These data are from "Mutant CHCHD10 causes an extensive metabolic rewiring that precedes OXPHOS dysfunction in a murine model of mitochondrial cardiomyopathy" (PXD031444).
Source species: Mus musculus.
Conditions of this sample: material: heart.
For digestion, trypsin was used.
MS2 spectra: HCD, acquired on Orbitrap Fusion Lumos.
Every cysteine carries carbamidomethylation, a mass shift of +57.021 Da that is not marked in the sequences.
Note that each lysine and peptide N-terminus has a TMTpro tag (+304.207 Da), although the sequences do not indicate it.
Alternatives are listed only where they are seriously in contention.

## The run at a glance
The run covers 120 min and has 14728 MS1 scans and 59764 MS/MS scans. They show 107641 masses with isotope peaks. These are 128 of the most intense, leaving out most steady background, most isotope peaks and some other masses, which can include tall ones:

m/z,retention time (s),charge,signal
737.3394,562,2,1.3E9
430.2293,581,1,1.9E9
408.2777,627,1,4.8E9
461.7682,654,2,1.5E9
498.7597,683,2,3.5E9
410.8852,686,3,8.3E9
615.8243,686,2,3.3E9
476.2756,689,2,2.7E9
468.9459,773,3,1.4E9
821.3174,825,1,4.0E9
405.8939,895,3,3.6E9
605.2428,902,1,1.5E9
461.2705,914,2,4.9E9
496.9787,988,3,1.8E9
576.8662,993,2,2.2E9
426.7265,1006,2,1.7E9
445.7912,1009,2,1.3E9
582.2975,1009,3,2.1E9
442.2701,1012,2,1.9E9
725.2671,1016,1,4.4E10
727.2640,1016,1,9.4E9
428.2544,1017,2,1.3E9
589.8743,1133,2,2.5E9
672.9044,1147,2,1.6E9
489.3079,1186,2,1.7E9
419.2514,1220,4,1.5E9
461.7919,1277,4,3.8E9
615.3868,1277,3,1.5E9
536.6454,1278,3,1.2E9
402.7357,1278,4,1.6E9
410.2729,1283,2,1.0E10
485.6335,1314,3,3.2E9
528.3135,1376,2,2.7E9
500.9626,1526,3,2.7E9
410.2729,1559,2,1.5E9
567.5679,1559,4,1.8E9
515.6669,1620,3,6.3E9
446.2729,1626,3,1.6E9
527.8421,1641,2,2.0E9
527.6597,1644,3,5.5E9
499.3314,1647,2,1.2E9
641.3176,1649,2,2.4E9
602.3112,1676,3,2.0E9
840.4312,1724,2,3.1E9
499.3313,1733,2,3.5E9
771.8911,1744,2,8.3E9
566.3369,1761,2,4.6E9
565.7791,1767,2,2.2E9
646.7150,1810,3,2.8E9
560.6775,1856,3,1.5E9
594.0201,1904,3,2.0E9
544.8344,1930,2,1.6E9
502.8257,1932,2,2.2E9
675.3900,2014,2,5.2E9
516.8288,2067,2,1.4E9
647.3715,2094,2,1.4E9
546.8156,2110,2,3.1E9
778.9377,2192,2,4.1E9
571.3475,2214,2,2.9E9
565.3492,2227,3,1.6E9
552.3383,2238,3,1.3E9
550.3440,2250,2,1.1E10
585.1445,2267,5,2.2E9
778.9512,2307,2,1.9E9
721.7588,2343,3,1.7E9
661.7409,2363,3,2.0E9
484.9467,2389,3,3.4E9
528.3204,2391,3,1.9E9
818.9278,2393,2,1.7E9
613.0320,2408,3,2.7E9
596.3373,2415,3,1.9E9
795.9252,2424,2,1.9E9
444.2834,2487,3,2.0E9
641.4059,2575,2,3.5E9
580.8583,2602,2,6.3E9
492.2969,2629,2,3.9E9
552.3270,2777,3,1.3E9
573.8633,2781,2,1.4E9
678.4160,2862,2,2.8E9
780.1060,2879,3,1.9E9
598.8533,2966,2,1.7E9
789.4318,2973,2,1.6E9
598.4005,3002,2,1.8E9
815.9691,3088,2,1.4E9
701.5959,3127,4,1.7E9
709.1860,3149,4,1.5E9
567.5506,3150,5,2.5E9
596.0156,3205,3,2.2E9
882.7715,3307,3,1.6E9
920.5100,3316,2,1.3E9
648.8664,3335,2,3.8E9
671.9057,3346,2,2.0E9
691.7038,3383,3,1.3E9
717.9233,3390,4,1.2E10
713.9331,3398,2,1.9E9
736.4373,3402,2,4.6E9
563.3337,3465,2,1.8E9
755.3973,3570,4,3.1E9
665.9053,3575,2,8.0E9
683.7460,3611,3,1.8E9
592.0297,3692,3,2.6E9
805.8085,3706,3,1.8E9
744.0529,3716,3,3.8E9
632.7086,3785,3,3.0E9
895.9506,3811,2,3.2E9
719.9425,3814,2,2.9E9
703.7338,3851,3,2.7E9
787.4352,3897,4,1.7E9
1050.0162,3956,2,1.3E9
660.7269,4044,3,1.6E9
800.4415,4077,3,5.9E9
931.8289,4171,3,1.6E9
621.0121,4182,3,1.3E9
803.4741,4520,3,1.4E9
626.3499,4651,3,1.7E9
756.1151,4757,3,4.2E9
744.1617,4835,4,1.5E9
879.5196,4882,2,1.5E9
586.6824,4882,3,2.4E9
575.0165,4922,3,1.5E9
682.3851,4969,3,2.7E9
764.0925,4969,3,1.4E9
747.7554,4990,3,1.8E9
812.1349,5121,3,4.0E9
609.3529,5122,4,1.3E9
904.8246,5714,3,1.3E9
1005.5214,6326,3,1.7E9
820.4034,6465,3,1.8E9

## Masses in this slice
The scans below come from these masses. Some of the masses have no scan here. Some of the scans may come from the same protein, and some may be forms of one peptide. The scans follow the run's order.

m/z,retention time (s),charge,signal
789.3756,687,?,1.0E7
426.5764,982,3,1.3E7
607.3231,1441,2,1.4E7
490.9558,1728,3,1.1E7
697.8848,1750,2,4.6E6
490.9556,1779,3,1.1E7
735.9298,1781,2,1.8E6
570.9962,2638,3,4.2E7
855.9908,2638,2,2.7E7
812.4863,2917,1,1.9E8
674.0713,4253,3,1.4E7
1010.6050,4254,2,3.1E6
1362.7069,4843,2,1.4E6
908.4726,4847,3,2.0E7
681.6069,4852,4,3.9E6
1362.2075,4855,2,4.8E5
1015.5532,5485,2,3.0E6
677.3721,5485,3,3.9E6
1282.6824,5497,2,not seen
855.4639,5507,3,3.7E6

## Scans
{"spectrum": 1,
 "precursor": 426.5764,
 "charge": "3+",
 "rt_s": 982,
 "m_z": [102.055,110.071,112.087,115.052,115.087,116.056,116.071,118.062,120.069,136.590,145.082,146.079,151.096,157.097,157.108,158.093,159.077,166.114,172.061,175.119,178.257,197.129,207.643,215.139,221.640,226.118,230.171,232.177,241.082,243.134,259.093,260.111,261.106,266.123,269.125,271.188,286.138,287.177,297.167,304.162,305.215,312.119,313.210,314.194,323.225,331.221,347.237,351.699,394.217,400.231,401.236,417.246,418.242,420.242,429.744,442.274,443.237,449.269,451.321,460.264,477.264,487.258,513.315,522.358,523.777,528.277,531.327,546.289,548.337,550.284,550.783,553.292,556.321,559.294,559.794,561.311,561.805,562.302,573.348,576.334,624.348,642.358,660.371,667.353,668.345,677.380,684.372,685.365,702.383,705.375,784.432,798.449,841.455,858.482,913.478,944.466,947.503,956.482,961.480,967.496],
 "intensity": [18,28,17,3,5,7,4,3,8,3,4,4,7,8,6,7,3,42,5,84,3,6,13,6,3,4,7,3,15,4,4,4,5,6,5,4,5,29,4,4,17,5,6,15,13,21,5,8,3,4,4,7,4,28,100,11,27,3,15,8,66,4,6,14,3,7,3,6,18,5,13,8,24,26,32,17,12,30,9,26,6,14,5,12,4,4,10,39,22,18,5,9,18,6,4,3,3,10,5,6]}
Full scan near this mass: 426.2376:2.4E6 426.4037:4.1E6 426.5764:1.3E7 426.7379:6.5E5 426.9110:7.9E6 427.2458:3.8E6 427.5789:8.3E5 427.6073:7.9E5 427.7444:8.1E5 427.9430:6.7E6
Top hit: DGVEIERR, 99%
Source protein: Titin (Ttn, A2ASS6)
Peak assignments: 102.055 -> Imm-E; 112.087 -> Imm-R-NH3; 157.097 -> int(GV); 157.108 -> y1-H2O; 158.093 -> y1-NH3; 166.114 -> y2^2+; 175.119 -> y1; 215.139 -> int(EI-CO); 243.134 -> int(EI); 287.177 -> y4^2+; 305.215 -> intact tag; 313.210 -> y2-H2O; 314.194 -> y2-NH3; 331.221 -> y2; 351.699 -> y5^2+; 401.236 -> y6^2+; 420.242 -> b1; 429.744 -> y7^2+; 443.237 -> y3-NH3; 449.269 -> a2; 460.264 -> y3; 477.264 -> b2; 528.277 -> int(EIER); 548.337 -> a3; 556.321 -> y4-NH3; 573.348 -> y4; 576.334 -> b3; 677.380 -> a4; 685.365 -> y5-NH3; 705.375 -> b4; 784.432 -> y6-NH3; 841.455 -> y7-NH3; 858.482 -> y7; 947.503 -> b6

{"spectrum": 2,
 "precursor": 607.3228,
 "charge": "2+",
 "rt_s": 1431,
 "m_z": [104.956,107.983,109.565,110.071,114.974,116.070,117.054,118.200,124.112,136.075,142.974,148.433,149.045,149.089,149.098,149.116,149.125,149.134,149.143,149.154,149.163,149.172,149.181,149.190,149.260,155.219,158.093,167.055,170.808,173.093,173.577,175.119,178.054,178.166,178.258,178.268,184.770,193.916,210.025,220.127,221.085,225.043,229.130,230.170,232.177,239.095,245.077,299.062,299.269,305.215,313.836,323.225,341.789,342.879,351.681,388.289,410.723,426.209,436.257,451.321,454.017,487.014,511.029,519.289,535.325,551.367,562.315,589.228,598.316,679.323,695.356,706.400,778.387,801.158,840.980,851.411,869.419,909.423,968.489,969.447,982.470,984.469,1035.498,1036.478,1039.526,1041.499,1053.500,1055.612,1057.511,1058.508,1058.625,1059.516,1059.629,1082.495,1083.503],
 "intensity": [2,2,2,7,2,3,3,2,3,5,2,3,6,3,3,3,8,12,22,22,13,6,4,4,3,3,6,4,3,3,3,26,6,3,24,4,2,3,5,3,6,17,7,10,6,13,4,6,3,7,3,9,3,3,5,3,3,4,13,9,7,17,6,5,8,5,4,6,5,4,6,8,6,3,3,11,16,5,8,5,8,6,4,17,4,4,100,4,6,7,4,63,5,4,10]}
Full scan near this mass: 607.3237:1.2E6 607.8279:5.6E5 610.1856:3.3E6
Top hit: MVCSSVAR, 99%
Source protein: Titin (Ttn, A2ASS6)
Peak assignments: 158.093 -> y1-NH3; 175.119 -> y1; 229.130 -> y2-NH3; 305.215 -> intact tag; 436.257 -> b1; 519.289 -> y5; 535.325 -> b2; 598.316 -> parent-H2O^2+; 679.323 -> y6; 695.356 -> b3; 778.387 -> y7; 851.411 -> b5-H2O; 869.419 -> b5; 968.489 -> b6; 1039.526 -> b7

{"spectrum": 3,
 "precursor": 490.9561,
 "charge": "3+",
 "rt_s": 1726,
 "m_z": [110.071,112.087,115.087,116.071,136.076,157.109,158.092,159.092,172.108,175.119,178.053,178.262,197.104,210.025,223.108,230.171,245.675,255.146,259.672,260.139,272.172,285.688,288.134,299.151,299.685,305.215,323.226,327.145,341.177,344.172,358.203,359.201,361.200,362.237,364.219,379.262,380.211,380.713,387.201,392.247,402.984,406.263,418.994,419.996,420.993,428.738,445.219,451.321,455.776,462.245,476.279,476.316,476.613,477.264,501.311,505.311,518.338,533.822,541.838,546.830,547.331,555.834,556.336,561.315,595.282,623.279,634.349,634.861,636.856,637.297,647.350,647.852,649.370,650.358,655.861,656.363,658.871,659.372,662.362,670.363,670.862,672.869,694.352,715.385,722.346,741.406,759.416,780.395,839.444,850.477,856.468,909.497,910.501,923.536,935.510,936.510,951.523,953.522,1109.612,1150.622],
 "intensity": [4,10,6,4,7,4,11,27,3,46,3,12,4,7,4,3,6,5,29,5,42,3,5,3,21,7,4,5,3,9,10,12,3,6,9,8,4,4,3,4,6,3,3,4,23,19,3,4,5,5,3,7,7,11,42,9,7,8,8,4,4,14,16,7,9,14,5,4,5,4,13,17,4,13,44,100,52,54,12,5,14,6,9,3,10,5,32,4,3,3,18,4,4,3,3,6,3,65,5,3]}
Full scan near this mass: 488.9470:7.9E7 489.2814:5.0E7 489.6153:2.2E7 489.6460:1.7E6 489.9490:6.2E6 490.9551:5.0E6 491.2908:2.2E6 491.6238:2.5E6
Top hit: GRPPPTVTWR, 99%
Source protein: Titin (Ttn, A2ASS6)
Peak assignments: 112.087 -> Imm-R-NH3; 157.109 -> y1-H2O; 158.092 -> y1-NH3; 159.092 -> Imm-W; 175.119 -> y1; 259.672 -> b2^2+; 299.685 -> b3-NH3^2+; 305.215 -> intact tag; 344.172 -> y2-NH3; 361.200 -> y2; 362.237 -> b1; 380.211 -> y6^2+; 387.201 -> int(VTW); 428.738 -> y7^2+; 445.219 -> y3-NH3; 455.776 -> b6^2+; 462.245 -> y3; 477.264 -> y8^2+; 501.311 -> b2-NH3; 505.311 -> b7^2+; 518.338 -> b2; 546.830 -> b8-H2O^2+; 547.331 -> b8-H2O^2+ M+1; 555.834 -> b8^2+; 556.336 -> b8^2+ M+1; 561.315 -> y4; 662.362 -> y5; 741.406 -> y6-H2O; 759.416 -> y6; 839.444 -> y7-NH3; 856.468 -> y7; 935.510 -> y8-H2O; 953.522 -> y8

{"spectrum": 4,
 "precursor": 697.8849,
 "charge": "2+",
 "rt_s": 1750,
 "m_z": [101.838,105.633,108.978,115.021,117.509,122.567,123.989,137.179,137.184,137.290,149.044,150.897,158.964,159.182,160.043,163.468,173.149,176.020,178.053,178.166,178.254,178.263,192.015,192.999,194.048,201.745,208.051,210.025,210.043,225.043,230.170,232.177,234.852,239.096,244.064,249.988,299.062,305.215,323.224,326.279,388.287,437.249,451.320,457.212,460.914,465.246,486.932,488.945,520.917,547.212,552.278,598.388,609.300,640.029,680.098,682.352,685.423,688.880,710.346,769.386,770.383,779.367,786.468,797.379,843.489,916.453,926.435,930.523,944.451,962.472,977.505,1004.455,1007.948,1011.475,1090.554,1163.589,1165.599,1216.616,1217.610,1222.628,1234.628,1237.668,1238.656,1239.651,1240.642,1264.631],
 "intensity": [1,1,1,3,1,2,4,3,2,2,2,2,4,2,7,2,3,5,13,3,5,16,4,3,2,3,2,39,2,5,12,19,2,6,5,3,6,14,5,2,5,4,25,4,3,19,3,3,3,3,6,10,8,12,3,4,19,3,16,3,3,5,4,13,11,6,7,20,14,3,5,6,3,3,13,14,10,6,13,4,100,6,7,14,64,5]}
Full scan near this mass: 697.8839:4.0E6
Top hit: CSGTSFK, 99%
Source protein: Titin (Ttn, A2ASS6)
Peak assignments: 305.215 -> intact tag; 437.249 -> a1; 451.320 -> y1; 465.246 -> b1; 552.278 -> b2; 598.388 -> y2; 609.300 -> b3; 682.352 -> a4; 685.423 -> y3; 688.880 -> parent-H2O^2+; 710.346 -> b4; 769.386 -> a5; 779.367 -> b5-H2O; 786.468 -> y4; 797.379 -> b5; 843.489 -> y5; 916.453 -> a6; 926.435 -> b6-H2O; 930.523 -> y6; 944.451 -> b6

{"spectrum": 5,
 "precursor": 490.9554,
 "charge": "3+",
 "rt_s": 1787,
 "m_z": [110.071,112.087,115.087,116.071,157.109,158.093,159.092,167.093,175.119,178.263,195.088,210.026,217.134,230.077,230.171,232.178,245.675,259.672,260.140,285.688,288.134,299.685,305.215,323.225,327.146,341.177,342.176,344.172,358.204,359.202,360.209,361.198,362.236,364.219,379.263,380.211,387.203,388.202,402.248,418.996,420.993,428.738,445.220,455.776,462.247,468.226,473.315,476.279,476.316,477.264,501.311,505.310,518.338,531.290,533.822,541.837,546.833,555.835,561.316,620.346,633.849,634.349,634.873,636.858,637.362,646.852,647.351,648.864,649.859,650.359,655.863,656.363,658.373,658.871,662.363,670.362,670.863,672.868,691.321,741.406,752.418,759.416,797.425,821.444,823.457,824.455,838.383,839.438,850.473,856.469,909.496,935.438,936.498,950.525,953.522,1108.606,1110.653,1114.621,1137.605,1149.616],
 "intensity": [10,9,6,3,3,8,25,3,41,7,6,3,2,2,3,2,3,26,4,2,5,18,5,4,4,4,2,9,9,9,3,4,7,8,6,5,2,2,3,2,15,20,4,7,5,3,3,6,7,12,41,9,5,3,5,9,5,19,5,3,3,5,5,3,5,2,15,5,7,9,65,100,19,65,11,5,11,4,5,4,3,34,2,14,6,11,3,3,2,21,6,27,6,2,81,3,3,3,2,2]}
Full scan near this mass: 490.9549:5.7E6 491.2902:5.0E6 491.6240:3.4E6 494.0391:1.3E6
The same precursor as scan 3. Recurring here: that scan's y4, y5, y6, y6^2+, y7, y7^2+, y8 and y8^2+.
Top hit: GRPPPTVTWR, 99%
Source protein: Titin (Ttn, A2ASS6)
Peak assignments: 112.087 -> Imm-R-NH3; 157.109 -> y1-H2O; 158.093 -> y1-NH3; 159.092 -> Imm-W; 175.119 -> y1; 259.672 -> b2^2+; 260.140 -> int(TW-CO); 288.134 -> int(TW); 299.685 -> b3-NH3^2+; 305.215 -> intact tag; 344.172 -> y2-NH3; 361.198 -> y2; 362.236 -> b1; 380.211 -> y6^2+; 387.203 -> int(VTW); 428.738 -> y7^2+; 445.220 -> y3-NH3; 455.776 -> b6^2+; 462.247 -> y3; 477.264 -> y8^2+; 501.311 -> b2-NH3; 505.310 -> b7^2+; 518.338 -> b2; 546.833 -> b8-H2O^2+; 555.835 -> b8^2+; 561.316 -> y4; 662.363 -> y5; 741.406 -> y6-H2O; 759.416 -> y6; 839.438 -> y7-NH3; 856.469 -> y7; 936.498 -> y8-NH3; 953.522 -> y8; 1110.653 -> b8

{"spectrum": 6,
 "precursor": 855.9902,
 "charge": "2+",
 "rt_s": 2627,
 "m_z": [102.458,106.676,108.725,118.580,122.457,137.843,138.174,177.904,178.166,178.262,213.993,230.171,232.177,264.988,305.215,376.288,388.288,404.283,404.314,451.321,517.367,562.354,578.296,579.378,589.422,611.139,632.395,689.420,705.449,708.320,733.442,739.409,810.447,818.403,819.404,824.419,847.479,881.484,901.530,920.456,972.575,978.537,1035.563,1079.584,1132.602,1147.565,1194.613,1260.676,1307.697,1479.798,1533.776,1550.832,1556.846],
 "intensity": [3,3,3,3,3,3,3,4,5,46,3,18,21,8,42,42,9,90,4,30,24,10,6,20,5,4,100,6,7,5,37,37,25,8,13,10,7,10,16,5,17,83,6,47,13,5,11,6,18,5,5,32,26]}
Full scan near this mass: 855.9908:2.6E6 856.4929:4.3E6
Top hit: VLDTPAACQK, 99%
Source protein: Titin (Ttn, A2ASS6)
Peak assignments: 305.215 -> intact tag; 376.288 -> a1; 404.283 -> b1; 451.321 -> y1; 517.367 -> b2; 562.354 -> y2-NH3; 579.378 -> y2; 632.395 -> b3; 705.449 -> a4; 733.442 -> b4; 739.409 -> y3; 810.447 -> y4; 847.479 -> parent-NH3^2+; 881.484 -> y5; 901.530 -> b6; 972.575 -> b7; 978.537 -> y6; 1079.584 -> y7; 1132.602 -> b8; 1194.613 -> y8; 1307.697 -> y9

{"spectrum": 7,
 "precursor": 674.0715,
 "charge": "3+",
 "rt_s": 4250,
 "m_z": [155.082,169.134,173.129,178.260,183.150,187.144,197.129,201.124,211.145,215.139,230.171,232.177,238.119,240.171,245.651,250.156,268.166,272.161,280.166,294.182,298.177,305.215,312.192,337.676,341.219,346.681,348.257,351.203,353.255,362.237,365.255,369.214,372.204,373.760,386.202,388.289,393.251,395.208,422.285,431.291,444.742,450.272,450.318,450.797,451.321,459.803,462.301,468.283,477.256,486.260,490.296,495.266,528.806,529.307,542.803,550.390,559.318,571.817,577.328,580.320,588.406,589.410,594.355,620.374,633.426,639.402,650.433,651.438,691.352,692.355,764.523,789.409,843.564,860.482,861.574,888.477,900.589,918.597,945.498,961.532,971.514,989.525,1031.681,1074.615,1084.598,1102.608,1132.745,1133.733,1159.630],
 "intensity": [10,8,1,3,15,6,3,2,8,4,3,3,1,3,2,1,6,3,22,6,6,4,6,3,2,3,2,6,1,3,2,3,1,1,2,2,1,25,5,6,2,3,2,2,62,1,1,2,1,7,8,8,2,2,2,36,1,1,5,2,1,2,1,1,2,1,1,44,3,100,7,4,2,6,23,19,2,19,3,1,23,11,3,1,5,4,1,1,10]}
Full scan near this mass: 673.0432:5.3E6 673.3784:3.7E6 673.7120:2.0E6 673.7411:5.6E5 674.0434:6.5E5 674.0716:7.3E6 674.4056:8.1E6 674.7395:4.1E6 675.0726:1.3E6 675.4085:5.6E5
Top hit: GQSDPVTIGPLTVK, 99%
Source protein: Titin (Ttn, A2ASS6)
Peak assignments: 155.082 -> int(GP); 169.134 -> int(PV-CO); 173.129 -> int(VT-CO); 183.150 -> int(PL-CO); 187.144 -> int(TI-CO); 197.129 -> int(PV); 201.124 -> int(VT); 211.145 -> int(PL); 215.139 -> int(TI); 268.166 -> int(IGP); 272.161 -> int(TIG); 280.166 -> int(PVT-H2O); 294.182 -> int(PLT-H2O); 298.177 -> int(PVT); 305.215 -> intact tag; 312.192 -> int(PLT); 362.237 -> b1; 369.214 -> int(TIGP); 373.760 -> y4-H2O^2+; 422.285 -> y5-H2O^2+; 431.291 -> y5^2+; 450.797 -> y6-H2O^2+; 451.321 -> y1; 459.803 -> y6^2+; 462.301 -> a2; 468.283 -> int(PVTIG); 490.296 -> b2; 550.390 -> y2; 559.318 -> b3-H2O; 577.328 -> b3; 633.426 -> y3-H2O; 651.438 -> y3; 692.355 -> b4; 764.523 -> y4; 789.409 -> b5; 843.564 -> y5-H2O; 860.482 -> a6; 861.574 -> y5; 888.477 -> b6; 900.589 -> y6-H2O; 918.597 -> y6; 961.532 -> a7; 971.514 -> b7-H2O; 989.525 -> b7; 1031.681 -> y7; 1074.615 -> a8; 1084.598 -> b8-H2O; 1102.608 -> b8; 1159.630 -> b9

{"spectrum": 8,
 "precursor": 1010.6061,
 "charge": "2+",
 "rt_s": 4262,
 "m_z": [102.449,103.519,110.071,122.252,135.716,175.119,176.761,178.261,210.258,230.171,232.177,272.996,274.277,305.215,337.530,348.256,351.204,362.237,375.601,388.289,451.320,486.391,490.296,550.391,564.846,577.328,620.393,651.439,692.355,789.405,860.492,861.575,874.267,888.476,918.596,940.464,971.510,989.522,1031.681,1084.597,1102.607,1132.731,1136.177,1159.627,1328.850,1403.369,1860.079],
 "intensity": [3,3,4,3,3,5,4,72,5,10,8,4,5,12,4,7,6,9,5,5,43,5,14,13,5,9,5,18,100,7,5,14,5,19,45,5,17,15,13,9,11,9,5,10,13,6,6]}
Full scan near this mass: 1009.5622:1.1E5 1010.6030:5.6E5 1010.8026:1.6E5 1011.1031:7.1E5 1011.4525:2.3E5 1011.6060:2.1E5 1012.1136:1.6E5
The same neutral mass as scan 7, in a different charge state and at about the same time. Recurring here: that scan's b8, b9, y1, y2, y3, y5, y6 and y7.
Top hit: GQSDPVTIGPLTVK, 99%
Source protein: Titin (Ttn, A2ASS6)
Peak assignments: 305.215 -> intact tag; 362.237 -> b1; 451.320 -> y1; 490.296 -> b2; 550.391 -> y2; 577.328 -> b3; 651.439 -> y3; 692.355 -> b4; 789.405 -> b5; 861.575 -> y5; 888.476 -> b6; 918.596 -> y6; 971.510 -> b7-H2O; 989.522 -> b7; 1031.681 -> y7; 1084.597 -> b8-H2O; 1102.607 -> b8; 1132.731 -> y8; 1159.627 -> b9; 1328.850 -> y10

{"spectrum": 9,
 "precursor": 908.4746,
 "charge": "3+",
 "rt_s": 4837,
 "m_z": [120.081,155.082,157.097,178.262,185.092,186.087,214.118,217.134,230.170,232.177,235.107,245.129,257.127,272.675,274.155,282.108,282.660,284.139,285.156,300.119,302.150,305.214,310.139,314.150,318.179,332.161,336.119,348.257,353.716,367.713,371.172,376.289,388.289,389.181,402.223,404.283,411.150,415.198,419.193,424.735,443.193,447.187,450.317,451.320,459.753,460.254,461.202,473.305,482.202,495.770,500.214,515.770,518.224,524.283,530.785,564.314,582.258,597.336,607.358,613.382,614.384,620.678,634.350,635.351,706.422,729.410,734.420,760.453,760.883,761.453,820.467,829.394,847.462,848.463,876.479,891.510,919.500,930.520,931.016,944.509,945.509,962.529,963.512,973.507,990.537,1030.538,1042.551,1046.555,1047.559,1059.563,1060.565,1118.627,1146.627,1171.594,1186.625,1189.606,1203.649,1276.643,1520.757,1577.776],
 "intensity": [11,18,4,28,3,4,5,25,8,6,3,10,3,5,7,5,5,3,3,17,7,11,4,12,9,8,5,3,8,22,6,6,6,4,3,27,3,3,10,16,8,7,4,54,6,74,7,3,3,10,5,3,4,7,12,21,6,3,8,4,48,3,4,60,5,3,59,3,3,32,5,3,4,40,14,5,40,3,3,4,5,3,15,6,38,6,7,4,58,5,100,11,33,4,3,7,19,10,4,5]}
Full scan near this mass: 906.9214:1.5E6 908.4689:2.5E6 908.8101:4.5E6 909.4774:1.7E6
Top hit: VCAVNAAGVGPFSEPSDFYK, 99%
Source protein: Titin (Ttn, A2ASS6)
Peak assignments: 120.081 -> Imm-F; 155.082 -> int(GP); 157.097 -> int(GV); 185.092 -> int(PS); 186.087 -> int(NA); 214.118 -> int(VN); 217.134 -> int(PF-CO); 235.107 -> int(FS); 245.129 -> int(PF); 257.127 -> int(NAA); 282.108 -> int(PSD-H2O); 285.156 -> int(AVN); 300.119 -> int(PSD); 302.150 -> int(GPF); 305.214 -> intact tag; 314.150 -> int(PFS-H2O); 332.161 -> int(PFS); 376.289 -> a1; 389.181 -> int(GPFS); 404.283 -> b1; 447.187 -> int(PSDF); 451.320 -> y1; 461.202 -> int(PFSE); 530.785 -> y6^2+; 564.314 -> b2; 607.358 -> a3; 614.384 -> y2; 635.351 -> b3; 706.422 -> a4; 734.420 -> b4; 760.883 -> y10^2+; 761.453 -> y3; 820.467 -> a5; 848.463 -> b5; 876.479 -> y4; 891.510 -> a6; 919.500 -> b6; 945.509 -> y5-H2O; 963.512 -> y5; 973.507 -> b7-NH3; 990.537 -> b7; 1030.538 -> b8-NH3; 1042.551 -> y6-H2O; 1047.559 -> b8; 1060.565 -> y6; 1118.627 -> a9; 1146.627 -> b9; 1171.594 -> y7-H2O; 1186.625 -> b10-NH3; 1189.606 -> y7; 1203.649 -> b10; 1276.643 -> y8; 1520.757 -> y10; 1577.776 -> y11

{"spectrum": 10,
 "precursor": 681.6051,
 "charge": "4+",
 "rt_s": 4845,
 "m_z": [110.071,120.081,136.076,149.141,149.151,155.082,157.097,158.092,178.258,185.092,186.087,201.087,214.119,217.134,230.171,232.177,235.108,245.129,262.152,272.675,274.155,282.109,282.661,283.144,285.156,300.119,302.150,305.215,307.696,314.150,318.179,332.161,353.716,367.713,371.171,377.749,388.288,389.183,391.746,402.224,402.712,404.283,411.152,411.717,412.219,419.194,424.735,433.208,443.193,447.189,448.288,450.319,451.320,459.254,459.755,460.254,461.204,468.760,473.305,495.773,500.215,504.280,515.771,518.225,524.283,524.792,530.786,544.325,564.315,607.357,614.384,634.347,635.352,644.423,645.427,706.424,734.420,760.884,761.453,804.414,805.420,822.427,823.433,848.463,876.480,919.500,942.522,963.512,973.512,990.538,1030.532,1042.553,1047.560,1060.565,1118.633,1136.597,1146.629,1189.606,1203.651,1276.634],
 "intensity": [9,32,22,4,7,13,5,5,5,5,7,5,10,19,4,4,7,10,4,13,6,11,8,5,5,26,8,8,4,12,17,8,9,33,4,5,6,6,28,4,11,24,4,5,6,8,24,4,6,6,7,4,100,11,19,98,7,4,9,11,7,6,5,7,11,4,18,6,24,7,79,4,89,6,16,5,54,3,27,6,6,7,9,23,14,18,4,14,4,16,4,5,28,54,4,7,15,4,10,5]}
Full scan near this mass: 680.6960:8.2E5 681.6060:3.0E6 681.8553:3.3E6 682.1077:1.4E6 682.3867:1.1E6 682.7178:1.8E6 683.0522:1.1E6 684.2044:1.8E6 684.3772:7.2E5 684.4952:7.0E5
Same neutral mass as scan 9, at another charge and at about the same time. Recurring here: scan 9's y3, y4, y5, y6, y6^2+, y7, y8 and y10^2+.
Top hit: VCAVNAAGVGPFSEPSDFYK, 99%
Source protein: Titin (Ttn, A2ASS6)
Peak assignments: 120.081 -> Imm-F; 136.076 -> Imm-Y; 155.082 -> int(GP); 157.097 -> int(GV); 158.092 -> int(NA-CO); 185.092 -> int(PS); 186.087 -> int(NA); 214.119 -> int(VN); 217.134 -> int(PF-CO); 235.108 -> int(FS); 245.129 -> int(PF); 282.109 -> int(PSD-H2O); 285.156 -> int(AVN); 300.119 -> int(PSD); 302.150 -> int(GPF); 305.215 -> intact tag; 307.696 -> y2^2+; 314.150 -> int(PFS-H2O); 332.161 -> int(PFS); 389.183 -> int(GPFS); 404.283 -> b1; 447.189 -> int(PSDF); 451.320 -> y1; 461.204 -> int(PFSE); 530.786 -> y6^2+; 564.315 -> b2; 607.357 -> a3; 614.384 -> y2; 635.352 -> b3; 706.424 -> a4; 734.420 -> b4; 760.884 -> y10^2+; 761.453 -> y3; 848.463 -> b5; 876.480 -> y4; 919.500 -> b6; 963.512 -> y5; 973.512 -> b7-NH3; 990.538 -> b7; 1030.532 -> b8-NH3; 1042.553 -> y6-H2O; 1047.560 -> b8; 1060.565 -> y6; 1118.633 -> a9; 1146.629 -> b9; 1189.606 -> y7; 1203.651 -> b10; 1276.634 -> y8

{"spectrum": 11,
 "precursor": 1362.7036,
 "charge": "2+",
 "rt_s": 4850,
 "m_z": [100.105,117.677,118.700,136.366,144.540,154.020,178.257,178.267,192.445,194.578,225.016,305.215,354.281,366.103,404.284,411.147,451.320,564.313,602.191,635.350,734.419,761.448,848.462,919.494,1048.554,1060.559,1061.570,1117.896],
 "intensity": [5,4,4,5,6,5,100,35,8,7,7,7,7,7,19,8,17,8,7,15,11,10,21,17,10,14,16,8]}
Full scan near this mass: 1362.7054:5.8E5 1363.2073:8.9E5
Top hit: VCAVNAAGVGPFSEPSDFYK selected as M+1, 90%
Source protein: Titin (Ttn, A2ASS6)
Peak assignments: 305.215 -> intact tag; 404.284 -> b1; 451.320 -> y1; 564.313 -> b2; 635.350 -> b3; 734.419 -> b4; 761.448 -> y3; 848.462 -> b5; 919.494 -> b6; 1060.559 -> y6; 1061.570 -> y6 M+1

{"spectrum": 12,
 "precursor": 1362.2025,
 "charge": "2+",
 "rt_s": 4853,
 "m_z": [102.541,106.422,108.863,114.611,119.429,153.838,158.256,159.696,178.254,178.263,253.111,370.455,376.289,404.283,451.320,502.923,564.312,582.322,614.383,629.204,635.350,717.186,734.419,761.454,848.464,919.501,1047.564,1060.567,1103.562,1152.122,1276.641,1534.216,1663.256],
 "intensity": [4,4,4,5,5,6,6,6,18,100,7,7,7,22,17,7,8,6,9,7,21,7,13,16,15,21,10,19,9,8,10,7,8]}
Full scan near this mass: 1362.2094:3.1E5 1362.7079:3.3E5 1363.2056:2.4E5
Same neutral mass as scan 10, in a different charge state and at about the same time. The peaks in common include scan 10's b5, b6, b8, y1, y2, y3, y6 and y8.
Top hit: VCAVNAAGVGPFSEPSDFYK, 99%
Source protein: Titin (Ttn, A2ASS6)
Peak assignments: 376.289 -> a1; 404.283 -> b1; 451.320 -> y1; 564.312 -> b2; 614.383 -> y2; 635.350 -> b3; 734.419 -> b4; 761.454 -> y3; 848.464 -> b5; 919.501 -> b6; 1047.564 -> b8; 1060.567 -> y6; 1276.641 -> y8

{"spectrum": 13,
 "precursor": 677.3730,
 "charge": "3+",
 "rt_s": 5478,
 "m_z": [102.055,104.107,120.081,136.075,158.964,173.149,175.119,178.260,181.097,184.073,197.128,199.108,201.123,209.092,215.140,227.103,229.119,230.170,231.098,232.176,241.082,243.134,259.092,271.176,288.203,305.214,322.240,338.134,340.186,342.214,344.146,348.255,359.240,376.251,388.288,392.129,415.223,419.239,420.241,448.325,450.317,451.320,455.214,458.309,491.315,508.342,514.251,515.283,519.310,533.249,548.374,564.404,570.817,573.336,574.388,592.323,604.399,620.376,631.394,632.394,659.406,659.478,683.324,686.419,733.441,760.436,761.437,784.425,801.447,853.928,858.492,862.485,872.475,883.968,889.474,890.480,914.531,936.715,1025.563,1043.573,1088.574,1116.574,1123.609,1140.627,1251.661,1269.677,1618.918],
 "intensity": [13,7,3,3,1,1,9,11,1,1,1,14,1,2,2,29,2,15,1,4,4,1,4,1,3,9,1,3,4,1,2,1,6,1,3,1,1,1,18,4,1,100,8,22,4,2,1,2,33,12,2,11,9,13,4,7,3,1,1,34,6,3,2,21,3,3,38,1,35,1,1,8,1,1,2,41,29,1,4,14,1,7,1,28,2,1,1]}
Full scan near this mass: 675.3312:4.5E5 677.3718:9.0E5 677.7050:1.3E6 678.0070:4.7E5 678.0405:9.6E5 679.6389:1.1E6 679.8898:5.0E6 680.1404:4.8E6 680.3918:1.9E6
Top hit: DVLEEPEIDLDVALR, 99%
Source protein: Titin (Ttn, A2ASS6)
Peak assignments: 102.055 -> Imm-E; 175.119 -> y1; 199.108 -> int(EP-CO); 201.123 -> int(ID-CO); 209.092 -> int(EP-H2O); 215.140 -> int(LE-CO); 227.103 -> int(EP); 229.119 -> int(ID); 231.098 -> int(EE-CO); 241.082 -> int(EE-H2O); 243.134 -> int(LE); 259.092 -> int(EE); 271.176 -> y2-NH3; 288.203 -> y2; 305.214 -> intact tag; 340.186 -> int(PEI); 342.214 -> y3-NH3; 344.146 -> int(DLD); 359.240 -> y3; 420.241 -> b1; 455.214 -> int(PEID); 458.309 -> y4; 491.315 -> a2; 519.310 -> b2; 570.817 -> y10^2+; 573.336 -> y5; 604.399 -> a3; 632.394 -> b3; 683.324 -> int(PEIDLD); 686.419 -> y6; 733.441 -> a4; 761.437 -> b4; 784.425 -> y7-NH3; 801.447 -> y7; 862.485 -> a5; 872.475 -> b5-H2O; 890.480 -> b5; 914.531 -> y8; 1025.563 -> y9-H2O; 1043.573 -> y9; 1088.574 -> a7; 1116.574 -> b7; 1123.609 -> y10-NH3; 1140.627 -> y10; 1251.661 -> y11-H2O; 1269.677 -> y11

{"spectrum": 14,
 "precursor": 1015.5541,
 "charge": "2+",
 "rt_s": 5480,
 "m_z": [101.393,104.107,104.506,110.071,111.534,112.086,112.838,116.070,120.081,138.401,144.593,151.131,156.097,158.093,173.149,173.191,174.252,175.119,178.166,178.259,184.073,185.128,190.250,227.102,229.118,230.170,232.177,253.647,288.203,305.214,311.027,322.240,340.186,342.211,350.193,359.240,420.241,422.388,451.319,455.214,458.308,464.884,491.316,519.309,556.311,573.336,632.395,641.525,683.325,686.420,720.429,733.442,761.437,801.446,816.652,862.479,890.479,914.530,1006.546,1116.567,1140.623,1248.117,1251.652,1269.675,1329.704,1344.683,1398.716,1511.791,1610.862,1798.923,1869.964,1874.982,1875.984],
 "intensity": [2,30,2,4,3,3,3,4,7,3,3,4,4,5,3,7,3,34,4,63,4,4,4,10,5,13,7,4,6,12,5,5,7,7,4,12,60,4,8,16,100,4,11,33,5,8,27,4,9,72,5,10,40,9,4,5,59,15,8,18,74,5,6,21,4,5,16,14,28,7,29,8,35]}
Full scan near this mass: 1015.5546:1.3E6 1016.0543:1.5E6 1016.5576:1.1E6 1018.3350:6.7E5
The same neutral mass as scan 13, in a different charge state and at about the same time. Shared peaks include that scan's y3, y4, y5, y6, y7, y8, y10 and y11.
Top hit: DVLEEPEIDLDVALR, 99%
Source protein: Titin (Ttn, A2ASS6)
Peak assignments: 112.086 -> Imm-R-NH3; 158.093 -> y1-NH3; 175.119 -> y1; 185.128 -> int(AL); 227.102 -> int(EP); 229.118 -> int(ID); 288.203 -> y2; 305.214 -> intact tag; 340.186 -> int(PEI); 342.211 -> y3-NH3; 359.240 -> y3; 420.241 -> b1; 455.214 -> int(PEID); 458.308 -> y4; 491.316 -> a2; 519.309 -> b2; 556.311 -> y5-NH3; 573.336 -> y5; 632.395 -> b3; 683.325 -> int(PEIDLD); 686.420 -> y6; 733.442 -> a4; 761.437 -> b4; 801.446 -> y7; 862.479 -> a5; 890.479 -> b5; 914.530 -> y8; 1006.546 -> parent-H2O^2+; 1116.567 -> b7; 1140.623 -> y10; 1251.652 -> y11-H2O; 1269.675 -> y11; 1344.683 -> b9; 1398.716 -> y12; 1511.791 -> y13; 1610.862 -> y14

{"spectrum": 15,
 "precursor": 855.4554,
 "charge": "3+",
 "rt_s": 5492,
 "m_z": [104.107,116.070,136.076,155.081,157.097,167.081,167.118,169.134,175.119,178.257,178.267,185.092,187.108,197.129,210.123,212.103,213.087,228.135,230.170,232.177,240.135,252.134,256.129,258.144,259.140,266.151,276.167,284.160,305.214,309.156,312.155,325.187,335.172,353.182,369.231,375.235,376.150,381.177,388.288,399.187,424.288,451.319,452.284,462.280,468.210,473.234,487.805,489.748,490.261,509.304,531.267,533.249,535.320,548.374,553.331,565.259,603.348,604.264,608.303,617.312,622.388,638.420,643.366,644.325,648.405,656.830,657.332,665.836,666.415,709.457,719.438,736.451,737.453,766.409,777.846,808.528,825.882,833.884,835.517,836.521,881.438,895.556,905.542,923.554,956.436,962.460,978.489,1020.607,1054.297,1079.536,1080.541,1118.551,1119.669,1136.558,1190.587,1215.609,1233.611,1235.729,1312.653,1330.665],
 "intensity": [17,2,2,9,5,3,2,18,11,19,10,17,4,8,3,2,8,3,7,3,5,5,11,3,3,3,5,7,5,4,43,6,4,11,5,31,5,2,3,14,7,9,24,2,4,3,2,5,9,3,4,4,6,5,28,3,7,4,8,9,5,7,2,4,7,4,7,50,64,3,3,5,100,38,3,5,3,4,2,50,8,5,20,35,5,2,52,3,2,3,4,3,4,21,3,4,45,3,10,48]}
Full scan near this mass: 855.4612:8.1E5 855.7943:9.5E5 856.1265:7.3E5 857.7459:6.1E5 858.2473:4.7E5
Top hit: FTLAVSPVDPPGTPDYIDVTR, 99%
Source protein: Titin (Ttn, A2ASS6)
Peak assignments: 136.076 -> Imm-Y; 155.081 -> int(PG); 157.097 -> int(SP-CO); 167.081 -> int(SP-H2O); 169.134 -> int(PV-CO); 175.119 -> y1; 185.092 -> int(SP); 187.108 -> int(VS); 197.129 -> int(PV); 213.087 -> int(DP); 240.135 -> int(AVS-H2O); 252.134 -> int(PPG); 256.129 -> int(PGT); 258.144 -> int(AVS); 259.140 -> y2-NH3; 266.151 -> int(VSP-H2O); 276.167 -> y2; 284.160 -> int(VSP); 305.214 -> intact tag; 312.155 -> int(PVD); 353.182 -> int(PPGT); 375.235 -> y3; 376.150 -> int(PDY); 399.187 -> int(SPVD); 424.288 -> a1; 452.284 -> b1; 468.210 -> int(PGTPD); 473.234 -> y4-NH3; 489.748 -> y8^2+; 490.261 -> y4; 531.267 -> y9-H2O^2+; 535.320 -> b2-H2O; 553.331 -> b2; 565.259 -> int(PPGTPD); 603.348 -> y5; 604.264 -> int(PDYID); 608.303 -> y11-H2O^2+; 617.312 -> y11^2+; 638.420 -> a3; 648.405 -> b3-H2O; 656.830 -> y12-H2O^2+; 665.836 -> y12^2+; 666.415 -> b3; 709.457 -> a4; 719.438 -> b4-H2O; 737.453 -> b4; 766.409 -> y6; 808.528 -> a5; 836.521 -> b5; 881.438 -> y7; 895.556 -> a6; 905.542 -> b6-H2O; 923.554 -> b6; 978.489 -> y8; 1020.607 -> b7; 1079.536 -> y9; 1080.541 -> y9 M+1; 1118.551 -> y10-H2O; 1119.669 -> b8; 1136.558 -> y10; 1215.609 -> y11-H2O; 1233.611 -> y11; 1312.653 -> y12-H2O; 1330.665 -> y12

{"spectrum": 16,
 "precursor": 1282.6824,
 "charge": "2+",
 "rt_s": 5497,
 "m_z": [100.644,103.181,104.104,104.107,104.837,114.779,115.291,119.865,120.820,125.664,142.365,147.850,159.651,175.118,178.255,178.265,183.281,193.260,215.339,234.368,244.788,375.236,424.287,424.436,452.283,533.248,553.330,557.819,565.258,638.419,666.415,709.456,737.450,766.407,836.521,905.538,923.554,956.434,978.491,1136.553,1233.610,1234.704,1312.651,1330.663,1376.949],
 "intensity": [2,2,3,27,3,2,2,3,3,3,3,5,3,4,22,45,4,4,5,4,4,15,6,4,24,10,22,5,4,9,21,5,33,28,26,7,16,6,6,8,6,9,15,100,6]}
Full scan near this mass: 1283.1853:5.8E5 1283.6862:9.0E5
The same neutral mass as scan 15, in a different charge state and at about the same time. The peaks in common include that scan's b6, y1, y3, y6, y8, y10, y11 and y12.
Top hit: FTLAVSPVDPPGTPDYIDVTR, 99%
Source protein: Titin (Ttn, A2ASS6)
Peak assignments: 175.118 -> y1; 375.236 -> y3; 424.287 -> a1; 452.283 -> b1; 553.330 -> b2; 565.258 -> int(PPGTPD); 638.419 -> a3; 666.415 -> b3; 709.456 -> a4; 737.450 -> b4; 766.407 -> y6; 836.521 -> b5; 905.538 -> b6-H2O; 923.554 -> b6; 978.491 -> y8; 1136.553 -> y10; 1233.610 -> y11; 1234.704 -> b9; 1312.651 -> y12-H2O; 1330.663 -> y12

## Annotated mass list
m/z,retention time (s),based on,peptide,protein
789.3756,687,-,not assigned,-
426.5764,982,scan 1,DGVEIERR,Ttn
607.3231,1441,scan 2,MVCSSVAR,Ttn
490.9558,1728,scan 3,GRPPPTVTWR,Ttn
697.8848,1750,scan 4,CSGTSFK,Ttn
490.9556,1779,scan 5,GRPPPTVTWR,Ttn
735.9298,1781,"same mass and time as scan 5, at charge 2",GRPPPTVTWR,Ttn
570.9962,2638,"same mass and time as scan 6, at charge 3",VLDTPAACQK,Ttn
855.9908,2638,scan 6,VLDTPAACQK,Ttn
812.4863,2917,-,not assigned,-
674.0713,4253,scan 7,GQSDPVTIGPLTVK,Ttn
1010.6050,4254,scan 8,GQSDPVTIGPLTVK,Ttn
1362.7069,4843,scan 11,VCAVNAAGVGPFSEPSDFYK selected as M+1,Ttn
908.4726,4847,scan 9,VCAVNAAGVGPFSEPSDFYK,Ttn
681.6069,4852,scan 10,VCAVNAAGVGPFSEPSDFYK,Ttn
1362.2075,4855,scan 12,VCAVNAAGVGPFSEPSDFYK,Ttn
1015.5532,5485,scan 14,DVLEEPEIDLDVALR,Ttn
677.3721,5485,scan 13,DVLEEPEIDLDVALR,Ttn
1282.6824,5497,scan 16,FTLAVSPVDPPGTPDYIDVTR,Ttn
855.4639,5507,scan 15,FTLAVSPVDPPGTPDYIDVTR,Ttn

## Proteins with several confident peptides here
- Scans 1, 2, 3, 4, 5, 6, 7, 8, 9, 10, 11, 12, 13, 14, 15 and 16: 9 peptides of Titin (Ttn, A2ASS6). These scans cover residues 28929-28948, 29053-29067, 29086-29095, 29151-29160, 29208-29214, 29331-29344, 29495-29502, 29637-29657 and 29784-29791 of its 35213 residues.